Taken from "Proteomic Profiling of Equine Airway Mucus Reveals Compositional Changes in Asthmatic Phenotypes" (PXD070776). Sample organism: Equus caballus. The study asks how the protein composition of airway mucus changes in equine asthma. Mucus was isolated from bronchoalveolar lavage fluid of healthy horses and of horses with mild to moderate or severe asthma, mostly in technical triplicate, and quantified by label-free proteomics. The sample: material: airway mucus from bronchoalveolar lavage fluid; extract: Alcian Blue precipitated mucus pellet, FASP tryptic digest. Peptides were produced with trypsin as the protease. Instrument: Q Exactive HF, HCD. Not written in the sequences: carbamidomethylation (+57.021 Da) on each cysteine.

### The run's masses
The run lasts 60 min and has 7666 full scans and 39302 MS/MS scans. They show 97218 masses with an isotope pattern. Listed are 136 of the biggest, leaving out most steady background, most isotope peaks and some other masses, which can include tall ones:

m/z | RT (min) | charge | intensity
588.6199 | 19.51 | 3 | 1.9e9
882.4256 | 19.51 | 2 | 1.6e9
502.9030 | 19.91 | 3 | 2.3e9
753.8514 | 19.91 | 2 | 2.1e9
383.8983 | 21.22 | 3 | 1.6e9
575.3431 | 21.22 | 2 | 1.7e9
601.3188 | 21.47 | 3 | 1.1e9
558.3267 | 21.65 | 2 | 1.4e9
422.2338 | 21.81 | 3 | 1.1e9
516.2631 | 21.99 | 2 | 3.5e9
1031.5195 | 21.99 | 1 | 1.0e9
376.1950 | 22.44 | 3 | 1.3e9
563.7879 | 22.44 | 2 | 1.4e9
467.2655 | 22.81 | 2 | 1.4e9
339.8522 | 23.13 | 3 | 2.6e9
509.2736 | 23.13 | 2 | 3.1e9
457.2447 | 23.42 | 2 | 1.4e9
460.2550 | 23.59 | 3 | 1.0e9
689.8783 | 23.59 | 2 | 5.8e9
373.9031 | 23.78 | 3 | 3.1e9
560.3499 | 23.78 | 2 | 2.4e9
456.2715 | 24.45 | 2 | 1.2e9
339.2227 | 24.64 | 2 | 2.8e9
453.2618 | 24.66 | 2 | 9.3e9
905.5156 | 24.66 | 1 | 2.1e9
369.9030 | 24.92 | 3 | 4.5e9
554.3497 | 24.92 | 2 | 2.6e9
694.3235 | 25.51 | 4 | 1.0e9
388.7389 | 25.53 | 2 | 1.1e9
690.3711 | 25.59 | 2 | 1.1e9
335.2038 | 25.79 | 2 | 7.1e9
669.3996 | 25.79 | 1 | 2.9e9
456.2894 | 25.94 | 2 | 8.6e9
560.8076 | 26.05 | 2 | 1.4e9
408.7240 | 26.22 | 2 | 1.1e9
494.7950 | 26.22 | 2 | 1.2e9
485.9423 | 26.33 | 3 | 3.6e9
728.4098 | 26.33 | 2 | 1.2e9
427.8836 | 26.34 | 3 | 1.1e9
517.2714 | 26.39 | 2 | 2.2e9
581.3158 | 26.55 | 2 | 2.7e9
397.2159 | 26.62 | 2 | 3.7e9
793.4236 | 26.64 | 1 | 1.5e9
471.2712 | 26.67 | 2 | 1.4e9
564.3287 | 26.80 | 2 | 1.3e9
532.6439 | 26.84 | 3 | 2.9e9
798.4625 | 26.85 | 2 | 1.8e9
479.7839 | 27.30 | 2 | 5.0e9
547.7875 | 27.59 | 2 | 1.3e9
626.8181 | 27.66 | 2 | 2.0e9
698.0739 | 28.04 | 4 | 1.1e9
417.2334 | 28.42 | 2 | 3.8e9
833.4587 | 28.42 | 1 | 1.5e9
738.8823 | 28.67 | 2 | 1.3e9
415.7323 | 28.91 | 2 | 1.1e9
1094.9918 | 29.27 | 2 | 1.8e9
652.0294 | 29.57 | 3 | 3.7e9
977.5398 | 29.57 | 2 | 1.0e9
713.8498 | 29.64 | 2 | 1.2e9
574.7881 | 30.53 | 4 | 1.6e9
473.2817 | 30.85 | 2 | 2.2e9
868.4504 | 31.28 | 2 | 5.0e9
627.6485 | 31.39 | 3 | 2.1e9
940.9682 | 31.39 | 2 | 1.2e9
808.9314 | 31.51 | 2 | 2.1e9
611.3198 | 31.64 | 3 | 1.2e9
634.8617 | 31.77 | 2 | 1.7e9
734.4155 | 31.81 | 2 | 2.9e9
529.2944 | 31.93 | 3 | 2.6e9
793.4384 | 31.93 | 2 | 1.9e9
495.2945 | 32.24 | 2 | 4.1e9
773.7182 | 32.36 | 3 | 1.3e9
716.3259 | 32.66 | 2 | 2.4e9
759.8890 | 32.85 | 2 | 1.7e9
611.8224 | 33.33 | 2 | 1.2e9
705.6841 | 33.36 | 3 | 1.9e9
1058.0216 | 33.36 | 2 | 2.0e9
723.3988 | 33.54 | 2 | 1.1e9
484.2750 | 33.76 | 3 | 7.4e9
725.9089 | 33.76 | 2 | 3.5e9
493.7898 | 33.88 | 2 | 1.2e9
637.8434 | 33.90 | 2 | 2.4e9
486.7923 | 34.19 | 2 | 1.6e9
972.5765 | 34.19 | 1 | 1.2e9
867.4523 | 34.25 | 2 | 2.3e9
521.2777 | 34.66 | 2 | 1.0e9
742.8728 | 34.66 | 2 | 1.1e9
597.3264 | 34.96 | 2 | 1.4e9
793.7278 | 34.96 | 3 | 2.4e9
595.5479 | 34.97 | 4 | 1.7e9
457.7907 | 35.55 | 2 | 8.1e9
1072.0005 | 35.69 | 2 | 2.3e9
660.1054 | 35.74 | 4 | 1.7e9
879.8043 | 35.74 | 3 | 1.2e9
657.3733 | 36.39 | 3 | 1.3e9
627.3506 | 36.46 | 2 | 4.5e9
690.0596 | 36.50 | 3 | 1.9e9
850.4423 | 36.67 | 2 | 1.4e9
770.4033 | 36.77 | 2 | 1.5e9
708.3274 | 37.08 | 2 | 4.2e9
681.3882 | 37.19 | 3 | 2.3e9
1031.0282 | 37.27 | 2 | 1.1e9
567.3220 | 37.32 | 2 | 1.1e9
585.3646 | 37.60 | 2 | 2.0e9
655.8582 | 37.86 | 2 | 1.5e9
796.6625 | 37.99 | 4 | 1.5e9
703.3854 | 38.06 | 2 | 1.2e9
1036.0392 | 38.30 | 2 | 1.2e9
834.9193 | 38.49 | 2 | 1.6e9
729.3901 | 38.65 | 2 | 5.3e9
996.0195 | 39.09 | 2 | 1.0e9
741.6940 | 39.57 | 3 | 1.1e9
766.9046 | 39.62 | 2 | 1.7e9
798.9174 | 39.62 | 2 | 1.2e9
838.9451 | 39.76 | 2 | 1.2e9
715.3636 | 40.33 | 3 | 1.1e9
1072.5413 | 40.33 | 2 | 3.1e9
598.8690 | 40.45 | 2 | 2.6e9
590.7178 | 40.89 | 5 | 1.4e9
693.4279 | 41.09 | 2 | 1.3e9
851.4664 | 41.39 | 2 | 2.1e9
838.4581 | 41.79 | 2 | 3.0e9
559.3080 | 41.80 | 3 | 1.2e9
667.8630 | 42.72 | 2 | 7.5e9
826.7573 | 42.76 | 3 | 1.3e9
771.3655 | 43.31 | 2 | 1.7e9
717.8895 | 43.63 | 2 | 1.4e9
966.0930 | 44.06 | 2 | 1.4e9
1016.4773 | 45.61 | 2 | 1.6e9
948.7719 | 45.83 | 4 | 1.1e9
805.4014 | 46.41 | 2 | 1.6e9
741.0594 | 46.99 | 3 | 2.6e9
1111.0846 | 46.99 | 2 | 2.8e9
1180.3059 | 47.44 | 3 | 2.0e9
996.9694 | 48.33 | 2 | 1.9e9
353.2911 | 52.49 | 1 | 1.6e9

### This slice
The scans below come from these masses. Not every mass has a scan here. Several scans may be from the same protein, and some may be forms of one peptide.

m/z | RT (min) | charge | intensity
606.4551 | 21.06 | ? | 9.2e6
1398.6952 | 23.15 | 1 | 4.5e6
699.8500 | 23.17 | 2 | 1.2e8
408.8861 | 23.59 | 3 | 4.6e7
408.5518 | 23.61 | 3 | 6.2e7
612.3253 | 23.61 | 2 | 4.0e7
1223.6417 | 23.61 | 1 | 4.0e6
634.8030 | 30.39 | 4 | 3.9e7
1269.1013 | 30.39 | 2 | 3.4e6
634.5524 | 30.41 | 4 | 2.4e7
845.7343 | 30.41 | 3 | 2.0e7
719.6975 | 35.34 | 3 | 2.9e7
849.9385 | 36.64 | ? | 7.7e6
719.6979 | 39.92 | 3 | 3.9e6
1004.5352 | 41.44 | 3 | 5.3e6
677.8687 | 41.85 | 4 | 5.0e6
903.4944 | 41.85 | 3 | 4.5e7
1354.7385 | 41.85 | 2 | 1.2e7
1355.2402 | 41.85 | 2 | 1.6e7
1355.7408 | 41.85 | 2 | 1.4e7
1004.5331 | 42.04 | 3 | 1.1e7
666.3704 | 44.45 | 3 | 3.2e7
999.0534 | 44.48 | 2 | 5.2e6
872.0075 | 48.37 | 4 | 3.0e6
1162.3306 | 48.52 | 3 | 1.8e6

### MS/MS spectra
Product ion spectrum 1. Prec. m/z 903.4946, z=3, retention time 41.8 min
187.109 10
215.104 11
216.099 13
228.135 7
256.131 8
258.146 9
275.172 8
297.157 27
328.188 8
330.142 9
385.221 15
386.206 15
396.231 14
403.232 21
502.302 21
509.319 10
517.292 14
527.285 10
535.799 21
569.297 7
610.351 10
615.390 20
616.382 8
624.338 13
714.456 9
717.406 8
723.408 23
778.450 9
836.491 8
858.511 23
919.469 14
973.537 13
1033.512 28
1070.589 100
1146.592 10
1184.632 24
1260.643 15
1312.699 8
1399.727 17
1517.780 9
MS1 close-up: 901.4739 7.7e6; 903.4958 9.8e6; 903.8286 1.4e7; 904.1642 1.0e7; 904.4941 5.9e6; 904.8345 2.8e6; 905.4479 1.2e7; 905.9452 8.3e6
Peak assignments:
1070.589,y10
297.157,int PAQ
1184.632,y11
723.408,b7
858.511,y8
403.232,y3
535.799,y10^2+
502.302,y4
615.390,y5
1399.727,y13
386.206,y3-NH3
385.221,y3-H2O
973.537,y9
624.338,b6
216.099,int SQ
215.104,b2
187.109,a2
527.285,y10-NH3^2+
714.456,y6
330.142,int SQN
258.146,y2-NH3
328.188,b3
836.491,b8
275.172,y2
1312.699,y12
228.135,int QV
569.297,int PDGSVL
Leading candidate: VDLPAQVLTSVSVSQNPDGSVLVQQK
Chance of being right: 99%

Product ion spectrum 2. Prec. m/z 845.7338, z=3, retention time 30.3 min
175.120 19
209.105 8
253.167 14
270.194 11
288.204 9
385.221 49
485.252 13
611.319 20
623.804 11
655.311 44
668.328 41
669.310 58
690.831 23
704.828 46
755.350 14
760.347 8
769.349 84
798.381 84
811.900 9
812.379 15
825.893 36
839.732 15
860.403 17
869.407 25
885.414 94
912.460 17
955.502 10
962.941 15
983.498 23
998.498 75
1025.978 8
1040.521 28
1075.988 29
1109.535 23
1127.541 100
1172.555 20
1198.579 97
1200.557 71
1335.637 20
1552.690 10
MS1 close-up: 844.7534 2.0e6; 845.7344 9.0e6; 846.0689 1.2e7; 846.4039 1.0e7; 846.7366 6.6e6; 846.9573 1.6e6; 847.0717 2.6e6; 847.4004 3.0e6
Peak assignments:
1127.541,y9
1198.579,y10
885.414,y7
769.349,b14^2+
798.381,y6
998.498,y8
1200.557,b11
669.310,b12^2+
385.221,b3
704.828,b13^2+
825.893,b15^2+
1075.988,y19^2+
1040.521,b10
869.407,b16^2+
983.498,b9
1109.535,y9-H2O
1335.637,y11
1172.555,a11
611.319,b5
175.120,y1
860.403,b16-H2O^2+
912.460,b8
962.941,y17^2+
839.732,prec-H2O^3+
253.167,b2-NH3
485.252,y3
270.194,b2
1552.690,y13
955.502,a9
760.347,b14-H2O^2+
209.105,int HA
1025.978,b19^2+
Leading candidate: LRDPEGPFAGCHAELSPSEYFR
Chance of being right: 99%

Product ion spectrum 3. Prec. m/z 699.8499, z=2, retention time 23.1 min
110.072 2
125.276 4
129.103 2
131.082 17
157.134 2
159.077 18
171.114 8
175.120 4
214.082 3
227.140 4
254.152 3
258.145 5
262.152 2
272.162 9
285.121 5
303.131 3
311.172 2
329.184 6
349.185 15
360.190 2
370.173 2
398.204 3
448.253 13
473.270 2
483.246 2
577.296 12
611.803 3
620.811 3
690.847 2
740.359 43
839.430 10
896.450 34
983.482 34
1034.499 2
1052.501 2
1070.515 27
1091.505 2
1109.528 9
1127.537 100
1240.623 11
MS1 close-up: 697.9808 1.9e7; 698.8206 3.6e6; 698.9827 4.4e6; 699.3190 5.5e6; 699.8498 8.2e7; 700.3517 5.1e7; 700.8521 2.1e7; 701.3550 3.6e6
Peak assignments:
1127.537,y11
740.359,y6
896.450,y8
983.482,y9
1070.515,y10
159.077,b2
131.082,a2
349.185,y3
448.253,y4
577.296,y5
1240.623,y12
839.430,y7
272.162,b3
1109.528,y11-H2O
171.114,int IG
329.184,b4
258.145,int IGS
175.120,y1
611.803,y12-H2O^2+
254.152,b3-H2O
620.811,y12^2+
398.204,b5-H2O
262.152,y2
1052.501,y10-H2O
311.172,b4-H2O
690.847,prec-H2O^2+
Leading candidate: SAIGSSGVYEVSSR
Chance of being right: 99%

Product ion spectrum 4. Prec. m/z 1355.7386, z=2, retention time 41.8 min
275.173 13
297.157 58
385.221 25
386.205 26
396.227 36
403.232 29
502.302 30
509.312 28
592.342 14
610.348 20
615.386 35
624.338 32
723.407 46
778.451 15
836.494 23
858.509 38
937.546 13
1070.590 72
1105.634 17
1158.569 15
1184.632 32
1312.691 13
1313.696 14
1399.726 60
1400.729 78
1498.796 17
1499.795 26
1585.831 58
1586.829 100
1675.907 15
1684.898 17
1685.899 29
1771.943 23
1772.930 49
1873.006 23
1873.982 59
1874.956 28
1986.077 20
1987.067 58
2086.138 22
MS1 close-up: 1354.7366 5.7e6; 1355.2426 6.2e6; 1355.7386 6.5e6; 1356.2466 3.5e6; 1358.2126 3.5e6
Peak assignments:
1586.829,y15 M+1
1400.729,y13 M+1
1070.590,y10
1399.726,y13
1987.067,y19 M+1
1585.831,y15
297.157,int PAQ
723.407,b7
858.509,y8
396.227,int PAQV
615.386,y5
624.338,b6
1184.632,y11
502.302,y4
1685.899,y16 M+1
403.232,y3
509.312,int PAQVL
386.205,y3-NH3
1499.795,y14 M+1
385.221,y3-H2O
836.494,b8
1771.943,y17
1986.077,y19
1498.796,y14
1105.634,b11-H2O
1684.898,y16
1313.696,y12 M+1
275.173,y2
1312.691,y12
937.546,b9
Leading candidate: VDLPAQVLTSVSVSQNPDGSVLVQQK at M+2
Chance of being right: 99%

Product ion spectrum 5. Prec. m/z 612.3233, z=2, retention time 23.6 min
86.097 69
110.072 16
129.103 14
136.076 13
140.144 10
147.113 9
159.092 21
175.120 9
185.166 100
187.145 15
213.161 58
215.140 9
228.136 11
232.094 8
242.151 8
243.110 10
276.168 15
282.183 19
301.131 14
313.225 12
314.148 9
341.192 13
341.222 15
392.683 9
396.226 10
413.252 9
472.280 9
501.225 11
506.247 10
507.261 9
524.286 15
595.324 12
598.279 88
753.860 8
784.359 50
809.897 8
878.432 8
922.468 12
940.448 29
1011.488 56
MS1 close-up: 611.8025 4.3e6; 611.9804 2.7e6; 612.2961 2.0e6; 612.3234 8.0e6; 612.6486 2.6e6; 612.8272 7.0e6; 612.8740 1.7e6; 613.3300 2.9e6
Peak assignments:
185.166,a2
598.279,y5
86.097,Imm-L/I
213.161,b2
1011.488,y9
784.359,y6
940.448,y8
159.092,Imm-W
110.072,Imm-H
341.222,b4
129.103,y1-H2O
341.192,y3
313.225,a4
228.136,int AGV
501.225,y4
506.247,y9^2+
147.113,y1
392.683,y6^2+
242.151,int LAG
Leading candidate: VLAGVWPCHGK
Chance of being right: 99%

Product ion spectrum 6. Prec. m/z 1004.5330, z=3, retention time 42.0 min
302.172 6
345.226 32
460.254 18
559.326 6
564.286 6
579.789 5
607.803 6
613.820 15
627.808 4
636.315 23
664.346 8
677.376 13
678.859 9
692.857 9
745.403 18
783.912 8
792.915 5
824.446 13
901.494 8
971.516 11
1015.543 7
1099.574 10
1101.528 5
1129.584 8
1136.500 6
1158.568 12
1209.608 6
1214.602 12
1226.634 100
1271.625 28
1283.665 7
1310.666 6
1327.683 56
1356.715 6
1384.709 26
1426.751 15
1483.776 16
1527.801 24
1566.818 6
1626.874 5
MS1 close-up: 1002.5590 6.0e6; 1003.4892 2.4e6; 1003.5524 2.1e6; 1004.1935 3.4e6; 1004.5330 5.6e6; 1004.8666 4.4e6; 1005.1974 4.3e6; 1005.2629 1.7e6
Peak assignments:
1226.634,y11
1327.683,y12
345.226,y3
1271.625,b12
1384.709,b13
1527.801,y14
636.315,b12^2+
460.254,y4
745.403,y6
1483.776,b14
1426.751,y13
613.820,y11^2+
824.446,b8
677.376,b7
1214.602,b11
971.516,b9
1099.574,b10
692.857,b13^2+
1129.584,y10
901.494,y8
783.912,b15-H2O^2+
664.346,y12^2+
1283.665,y23-H2O^2+
1015.543,y9
1209.608,y11-NH3
559.326,y5
302.172,int TVT
1356.715,a13
607.803,b11^2+
1566.818,b15-H2O
1310.666,y12-NH3
1626.874,y15
792.915,b15^2+
627.808,b12-NH3^2+
Leading candidate: AVGQAHIFFQDGLVTVTPNNGVWVN[Deamidated]GLR at M+1
Chance of being right: 90%

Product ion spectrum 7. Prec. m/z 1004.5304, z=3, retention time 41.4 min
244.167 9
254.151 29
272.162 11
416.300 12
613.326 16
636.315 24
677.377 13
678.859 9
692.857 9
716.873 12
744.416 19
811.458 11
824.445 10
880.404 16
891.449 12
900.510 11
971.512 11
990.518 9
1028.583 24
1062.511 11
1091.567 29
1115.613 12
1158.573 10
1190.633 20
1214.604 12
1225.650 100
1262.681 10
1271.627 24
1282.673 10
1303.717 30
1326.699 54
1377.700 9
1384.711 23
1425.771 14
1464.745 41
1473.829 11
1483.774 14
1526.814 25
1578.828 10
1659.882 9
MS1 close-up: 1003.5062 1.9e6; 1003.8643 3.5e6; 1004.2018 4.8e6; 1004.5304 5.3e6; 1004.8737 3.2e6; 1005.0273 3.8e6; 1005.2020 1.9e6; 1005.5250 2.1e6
Peak assignments:
1225.650,y11
1326.699,y12
1526.814,y14
636.315,b12^2+
1271.627,b12
1384.711,b13
744.416,y6
613.326,y11^2+
1425.771,y13
1483.774,b14
677.377,b7
1214.604,b11
971.512,b9
900.510,y8
824.445,b8
692.857,b13^2+
Leading candidate: AVGQAHIFFQDGLVTVTPNNGVWVNGLR at M+2
Chance of being right: 90%

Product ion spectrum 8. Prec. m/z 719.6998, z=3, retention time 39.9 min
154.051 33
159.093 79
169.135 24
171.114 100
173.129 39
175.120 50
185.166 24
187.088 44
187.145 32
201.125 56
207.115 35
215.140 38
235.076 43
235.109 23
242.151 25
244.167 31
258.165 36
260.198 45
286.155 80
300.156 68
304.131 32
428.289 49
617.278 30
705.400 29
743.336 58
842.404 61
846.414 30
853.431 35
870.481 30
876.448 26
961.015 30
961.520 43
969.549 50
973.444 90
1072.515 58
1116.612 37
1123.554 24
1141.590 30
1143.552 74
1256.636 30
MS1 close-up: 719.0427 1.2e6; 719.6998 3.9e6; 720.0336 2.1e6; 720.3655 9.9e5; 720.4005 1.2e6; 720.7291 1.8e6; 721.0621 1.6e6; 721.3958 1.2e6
Peak assignments:
973.444,y9
286.155,b2
159.093,Imm-W
1143.552,y11
842.404,y8
1072.515,y10
743.336,y7
1256.636,y12
Leading candidate: VWLTTDGQLAVMVSDEHAGK
Chance of being right: 90%

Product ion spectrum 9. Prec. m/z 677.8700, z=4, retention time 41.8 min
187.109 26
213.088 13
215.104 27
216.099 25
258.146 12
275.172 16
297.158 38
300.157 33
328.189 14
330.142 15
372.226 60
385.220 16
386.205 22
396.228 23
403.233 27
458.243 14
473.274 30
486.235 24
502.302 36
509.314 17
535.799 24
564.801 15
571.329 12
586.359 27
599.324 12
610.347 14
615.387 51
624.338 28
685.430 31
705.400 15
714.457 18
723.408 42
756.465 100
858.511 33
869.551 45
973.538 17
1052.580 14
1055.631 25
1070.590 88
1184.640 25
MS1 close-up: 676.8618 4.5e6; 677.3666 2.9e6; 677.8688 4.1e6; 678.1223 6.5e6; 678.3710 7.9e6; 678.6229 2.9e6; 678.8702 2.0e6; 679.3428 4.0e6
The same neutral mass as scan 1, at another charge and at about the same time. The peaks in common include that scan's y4, y5, y6, y8, y9, y10, y10^2+ and y11.
Peak assignments:
1070.590,y10
615.387,y5
723.408,b7
297.158,int PAQ
502.302,y4
858.511,y8
624.338,b6
215.104,b2
403.233,y3
187.109,a2
216.099,int SQ
1184.640,y11
535.799,y10^2+
396.228,int PAQV
386.205,y3-NH3
714.457,y6
973.538,y9
509.314,int PAQVL
385.220,y3-H2O
275.172,y2
330.142,int SQN
705.400,b7-H2O
1052.580,y10-H2O
328.189,b3
213.088,int PD
258.146,y2-NH3
Leading candidate: VDLPAQVLTSVSVSQNPDGSVLVQQK
Chance of being right: 99%

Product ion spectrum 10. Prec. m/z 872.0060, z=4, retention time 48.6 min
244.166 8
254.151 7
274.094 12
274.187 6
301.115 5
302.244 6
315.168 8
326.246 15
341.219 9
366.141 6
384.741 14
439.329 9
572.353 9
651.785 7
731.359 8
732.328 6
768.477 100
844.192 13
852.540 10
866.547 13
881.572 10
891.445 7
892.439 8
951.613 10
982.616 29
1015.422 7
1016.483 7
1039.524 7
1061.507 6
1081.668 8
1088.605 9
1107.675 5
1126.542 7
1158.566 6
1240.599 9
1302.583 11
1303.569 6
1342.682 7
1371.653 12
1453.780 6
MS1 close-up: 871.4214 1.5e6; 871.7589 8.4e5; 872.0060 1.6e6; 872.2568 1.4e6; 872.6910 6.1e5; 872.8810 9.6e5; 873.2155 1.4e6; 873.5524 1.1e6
Peak assignments:
768.477,y8
982.616,y10
326.246,b3
384.741,y8^2+
881.572,y9
439.329,b4
572.353,y6
1081.668,y11
1453.780,y15
274.187,y2
1107.675,b11
Leading candidate: LLVIVADQVVGLTQGPQVTVDGEAVTLPVAVGAVR at M+1
Chance of being right: 85%

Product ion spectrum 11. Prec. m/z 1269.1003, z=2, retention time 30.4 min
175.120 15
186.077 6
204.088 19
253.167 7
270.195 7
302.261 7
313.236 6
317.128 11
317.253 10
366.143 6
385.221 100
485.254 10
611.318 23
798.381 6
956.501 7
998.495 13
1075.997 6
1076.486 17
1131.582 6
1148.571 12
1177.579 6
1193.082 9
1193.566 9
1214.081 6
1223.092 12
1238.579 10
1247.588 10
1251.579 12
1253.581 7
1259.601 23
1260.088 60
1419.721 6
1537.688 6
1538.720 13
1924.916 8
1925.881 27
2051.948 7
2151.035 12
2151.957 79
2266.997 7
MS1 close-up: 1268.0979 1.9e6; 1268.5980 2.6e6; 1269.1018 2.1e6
Peak assignments:
385.221,b3
1259.601,prec-NH3^2+
611.318,b5
175.120,y1
998.495,y8
485.254,y3
270.195,b2
253.167,b2-NH3
798.381,y6
1537.688,b14
1075.997,y19^2+
Leading candidate: LRDPEGPFAGCHAELSPSEYFR at M+2
Chance of being right: 90%

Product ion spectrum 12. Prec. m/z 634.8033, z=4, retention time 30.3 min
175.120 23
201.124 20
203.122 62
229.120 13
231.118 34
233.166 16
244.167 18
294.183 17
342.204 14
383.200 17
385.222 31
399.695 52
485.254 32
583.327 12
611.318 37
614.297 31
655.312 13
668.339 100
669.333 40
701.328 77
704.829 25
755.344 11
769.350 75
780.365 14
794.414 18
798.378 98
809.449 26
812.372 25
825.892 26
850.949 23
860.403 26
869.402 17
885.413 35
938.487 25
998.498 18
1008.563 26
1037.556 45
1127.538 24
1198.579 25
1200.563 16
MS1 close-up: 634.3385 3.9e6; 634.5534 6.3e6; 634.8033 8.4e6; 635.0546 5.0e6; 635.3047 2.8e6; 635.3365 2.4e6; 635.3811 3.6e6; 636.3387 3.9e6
Peak assignments:
668.339,b6
798.378,y6
701.328,y5
769.350,b14^2+
399.695,y6^2+
611.318,b5
885.413,y7
485.254,y3
614.297,y4
385.222,b3
825.892,b15^2+
860.403,b16-H2O^2+
812.372,y14^2+
1198.579,y10
704.829,b13^2+
1127.538,y9
175.120,y1
201.124,int LS
998.498,y8
869.402,b16^2+
383.200,b7^2+
1200.563,b11
780.365,y6-H2O
583.327,a5
Leading candidate: LRDPEGPFAGCHAELSPSEYFR at M+1
Chance of being right: 99%

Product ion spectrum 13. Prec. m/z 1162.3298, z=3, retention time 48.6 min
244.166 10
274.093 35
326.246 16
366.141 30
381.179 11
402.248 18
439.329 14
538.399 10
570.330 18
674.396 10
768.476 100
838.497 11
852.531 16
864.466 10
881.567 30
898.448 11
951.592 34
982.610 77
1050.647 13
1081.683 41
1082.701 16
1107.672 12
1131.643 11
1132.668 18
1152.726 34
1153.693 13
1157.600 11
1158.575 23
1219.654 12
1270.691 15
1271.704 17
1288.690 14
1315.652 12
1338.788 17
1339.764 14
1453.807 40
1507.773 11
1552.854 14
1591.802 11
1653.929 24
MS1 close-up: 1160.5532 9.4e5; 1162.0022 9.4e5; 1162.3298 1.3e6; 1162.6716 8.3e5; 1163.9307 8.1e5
Peak assignments:
768.476,y8
982.610,y10
1081.683,y11
1453.807,y15
951.592,b9
1152.726,y12
881.567,y9
1653.929,y17
402.248,y4
1338.788,y14
852.531,b8
326.246,b3
1552.854,y16
439.329,b4
1050.647,b10
1107.672,b11
538.399,b5
Leading candidate: LLVIVADQVVGLTQ[Deamidated]GPQVTVDGEAVTLPVAVGAVR
Chance of being right: 35%
Lower-ranked matches: LLVIVADQVVGLTQGPQ[Deamidated]VTVDGEAVTLPVAVGAVR 30%; LLVIVADQVVGLTQGPQVTVDGEAVTLPVAVGAVR at M+1 25%
The 1 Da shift has two readings: isotope or deamidation.

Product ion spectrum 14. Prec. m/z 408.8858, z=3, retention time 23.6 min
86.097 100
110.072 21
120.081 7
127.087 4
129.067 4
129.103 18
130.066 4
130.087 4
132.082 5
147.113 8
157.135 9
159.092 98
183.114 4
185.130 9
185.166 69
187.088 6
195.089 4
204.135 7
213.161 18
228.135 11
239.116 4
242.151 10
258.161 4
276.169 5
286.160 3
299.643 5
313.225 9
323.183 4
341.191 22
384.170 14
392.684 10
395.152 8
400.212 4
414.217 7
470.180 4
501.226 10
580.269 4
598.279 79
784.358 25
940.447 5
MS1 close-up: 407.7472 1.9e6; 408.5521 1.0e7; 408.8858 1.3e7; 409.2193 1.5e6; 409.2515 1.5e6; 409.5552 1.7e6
Peak assignments:
86.097,Imm-L/I
159.092,Imm-W
598.279,y5
185.166,a2
784.358,y6
341.191,y3
110.072,Imm-H
129.103,y1-H2O
213.161,b2
384.170,y6-NH3^2+
228.135,int AGV
392.684,y6^2+
501.226,y4
242.151,int LAG
157.135,int LA-CO
185.130,int LA
395.152,int PCH
147.113,y1
414.217,int AGVW
204.135,y2
940.447,y8
299.643,y5^2+
195.089,int HG
130.087,y1-NH3
323.183,y3-H2O
129.067,int AG
Leading candidate: VLAGVWPCHGK at M+1
Chance of being right: 99%

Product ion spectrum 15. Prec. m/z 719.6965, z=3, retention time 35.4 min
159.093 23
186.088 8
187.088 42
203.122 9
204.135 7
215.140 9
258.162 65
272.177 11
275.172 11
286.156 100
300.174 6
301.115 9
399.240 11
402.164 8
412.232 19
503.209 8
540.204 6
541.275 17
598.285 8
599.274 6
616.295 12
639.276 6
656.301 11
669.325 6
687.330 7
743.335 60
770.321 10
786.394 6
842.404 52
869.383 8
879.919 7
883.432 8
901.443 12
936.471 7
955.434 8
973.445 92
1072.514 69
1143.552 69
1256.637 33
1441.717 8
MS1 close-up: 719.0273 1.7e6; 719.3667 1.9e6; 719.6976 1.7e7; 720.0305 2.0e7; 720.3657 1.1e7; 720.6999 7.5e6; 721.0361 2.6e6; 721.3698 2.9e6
Same precursor as scan 8, but 5 min earlier. The peaks in common include that scan's b2, y7, y8, y9, y10, y11 and y12.
Peak assignments:
286.156,b2
973.445,y9
1143.552,y11
1072.514,y10
258.162,a2
743.335,y7
842.404,y8
1256.637,y12
159.093,Imm-W
412.232,y4
541.275,y5
901.443,b8
656.301,y6
272.177,int WL-CO
399.240,b3
275.172,y3
301.115,int DGQ
215.140,int LT
883.432,b8-H2O
402.164,int TDGQ
955.434,y9-H2O
1441.717,y14
186.088,int GQ
879.919,y17^2+
936.471,y18^2+
204.135,y2
639.276,y6-NH3
300.174,int WL
Leading candidate: VWLTTDGQLAVMVSDEHAGK
Chance of being right: 99%

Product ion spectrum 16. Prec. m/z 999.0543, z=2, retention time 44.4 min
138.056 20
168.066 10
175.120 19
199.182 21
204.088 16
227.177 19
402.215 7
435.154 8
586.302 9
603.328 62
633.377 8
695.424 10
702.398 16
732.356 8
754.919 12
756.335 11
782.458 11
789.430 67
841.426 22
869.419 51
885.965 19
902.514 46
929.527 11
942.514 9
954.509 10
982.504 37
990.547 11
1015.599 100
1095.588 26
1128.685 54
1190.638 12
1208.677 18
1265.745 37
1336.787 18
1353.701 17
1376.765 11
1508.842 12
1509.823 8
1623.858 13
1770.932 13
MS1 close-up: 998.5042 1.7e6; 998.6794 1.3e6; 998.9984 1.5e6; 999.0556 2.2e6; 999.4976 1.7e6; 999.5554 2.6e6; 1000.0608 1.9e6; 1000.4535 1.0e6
Peak assignments:
1015.599,y9
789.430,y7
603.328,y5
1128.685,y10
869.419,b8
902.514,y8
1265.745,y11
982.504,b9
1095.588,b10
841.426,a8
199.182,a2
227.177,b2
885.965,y16^2+
175.120,y1
1208.677,b11
1336.787,y12
702.398,y6
1623.858,y15
1770.932,y16
754.919,y14^2+
1508.842,y14
1376.765,b13-H2O
990.547,prec-NH3^2+
954.509,a9
942.514,y17^2+
586.302,y5-NH3
435.154,int FDGD
633.377,y11^2+
732.356,b7
402.215,y3-NH3
Leading candidate: LLFDGDAHILISVPSPFR
Chance of being right: 99%
Probably co-isolated: ATENDIYNFFSPLNPVR, charge 2, m/z 999.00; its peaks: y6 695.424, y7 782.458, y8 929.527, y10 1190.638, y11 1353.701

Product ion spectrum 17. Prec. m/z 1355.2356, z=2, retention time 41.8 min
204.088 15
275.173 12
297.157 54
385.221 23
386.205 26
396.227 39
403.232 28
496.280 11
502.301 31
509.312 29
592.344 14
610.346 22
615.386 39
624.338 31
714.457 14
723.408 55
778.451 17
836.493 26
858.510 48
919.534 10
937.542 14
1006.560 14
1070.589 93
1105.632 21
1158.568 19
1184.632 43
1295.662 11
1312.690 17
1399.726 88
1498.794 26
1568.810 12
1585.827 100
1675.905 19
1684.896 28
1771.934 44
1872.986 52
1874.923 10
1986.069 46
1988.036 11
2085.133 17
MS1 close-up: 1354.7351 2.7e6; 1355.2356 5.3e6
Peak assignments:
1585.827,y15
1070.589,y10
1399.726,y13
723.408,b7
297.157,int PAQ
1872.986,y18
858.510,y8
1986.069,y19
1771.934,y17
1184.632,y11
396.227,int PAQV
615.386,y5
502.301,y4
624.338,b6
509.312,int PAQVL
1684.896,y16
403.232,y3
1498.794,y14
836.493,b8
386.205,y3-NH3
385.221,y3-H2O
1105.632,b11-H2O
2085.133,y20
1312.690,y12
937.542,b9
1006.560,b10-H2O
714.457,y6
275.173,y2
1568.810,y15-NH3
496.280,b5
1295.662,y12-NH3
919.534,b9-H2O
Leading candidate: VDLPAQVLTSVSVSQNPDGSVLVQQK at M+1
Chance of being right: 99%

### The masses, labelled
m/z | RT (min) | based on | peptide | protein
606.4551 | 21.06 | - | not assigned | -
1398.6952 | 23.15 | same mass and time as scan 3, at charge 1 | SAIGSSGVYEVSSR | FCGBP
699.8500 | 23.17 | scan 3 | SAIGSSGVYEVSSR | FCGBP
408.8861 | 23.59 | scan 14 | VLAGVWPCHGK at M+1 | FCGBP
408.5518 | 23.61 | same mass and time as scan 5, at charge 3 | VLAGVWPCHGK | FCGBP
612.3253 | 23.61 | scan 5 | VLAGVWPCHGK | FCGBP
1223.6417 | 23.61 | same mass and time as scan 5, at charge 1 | VLAGVWPCHGK | FCGBP
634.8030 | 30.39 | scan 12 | LRDPEGPFAGCHAELSPSEYFR at M+1 | FCGBP
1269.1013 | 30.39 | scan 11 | LRDPEGPFAGCHAELSPSEYFR at M+2 | FCGBP
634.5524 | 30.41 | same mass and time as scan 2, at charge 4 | LRDPEGPFAGCHAELSPSEYFR | FCGBP
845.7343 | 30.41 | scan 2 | LRDPEGPFAGCHAELSPSEYFR | FCGBP
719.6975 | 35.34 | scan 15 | VWLTTDGQLAVMVSDEHAGK | FCGBP
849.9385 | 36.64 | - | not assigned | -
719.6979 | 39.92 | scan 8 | VWLTTDGQLAVMVSDEHAGK | FCGBP
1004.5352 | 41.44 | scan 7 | AVGQAHIFFQDGLVTVTPNNGVWVNGLR at M+2 | FCGBP
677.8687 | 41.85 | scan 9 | VDLPAQVLTSVSVSQNPDGSVLVQQK | FCGBP
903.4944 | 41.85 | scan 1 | VDLPAQVLTSVSVSQNPDGSVLVQQK | FCGBP
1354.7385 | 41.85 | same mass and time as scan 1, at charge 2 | VDLPAQVLTSVSVSQNPDGSVLVQQK | FCGBP
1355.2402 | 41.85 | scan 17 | VDLPAQVLTSVSVSQNPDGSVLVQQK at M+1 | FCGBP
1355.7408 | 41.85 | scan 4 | VDLPAQVLTSVSVSQNPDGSVLVQQK at M+2 | FCGBP
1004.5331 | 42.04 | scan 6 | AVGQAHIFFQDGLVTVTPNNGVWVN[Deamidated]GLR at M+1 | FCGBP
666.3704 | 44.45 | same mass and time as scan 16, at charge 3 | LLFDGDAHILISVPSPFR | FCGBP
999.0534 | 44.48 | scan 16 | LLFDGDAHILISVPSPFR | FCGBP
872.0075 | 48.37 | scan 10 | LLVIVADQVVGLTQGPQVTVDGEAVTLPVAVGAVR at M+1 | FCGBP
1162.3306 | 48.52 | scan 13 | LLVIVADQVVGLTQ[Deamidated]GPQVTVDGEAVTLPVAVGAVR (uncertain) | FCGBP

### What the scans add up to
- Scans 1, 2, 3, 4, 5, 6, 7, 8, 9, 10, 11, 12, 13, 14, 15, 16 and 17: 8 peptides of Fc gamma binding protein (FCGBP, A0A3Q2I7S8). These scans cover residues 2207-2241, 2259-2276, 2350-2371, 2548-2561, 2574-2584, 2587-2640 and 2645-2664 of its 2702 residues.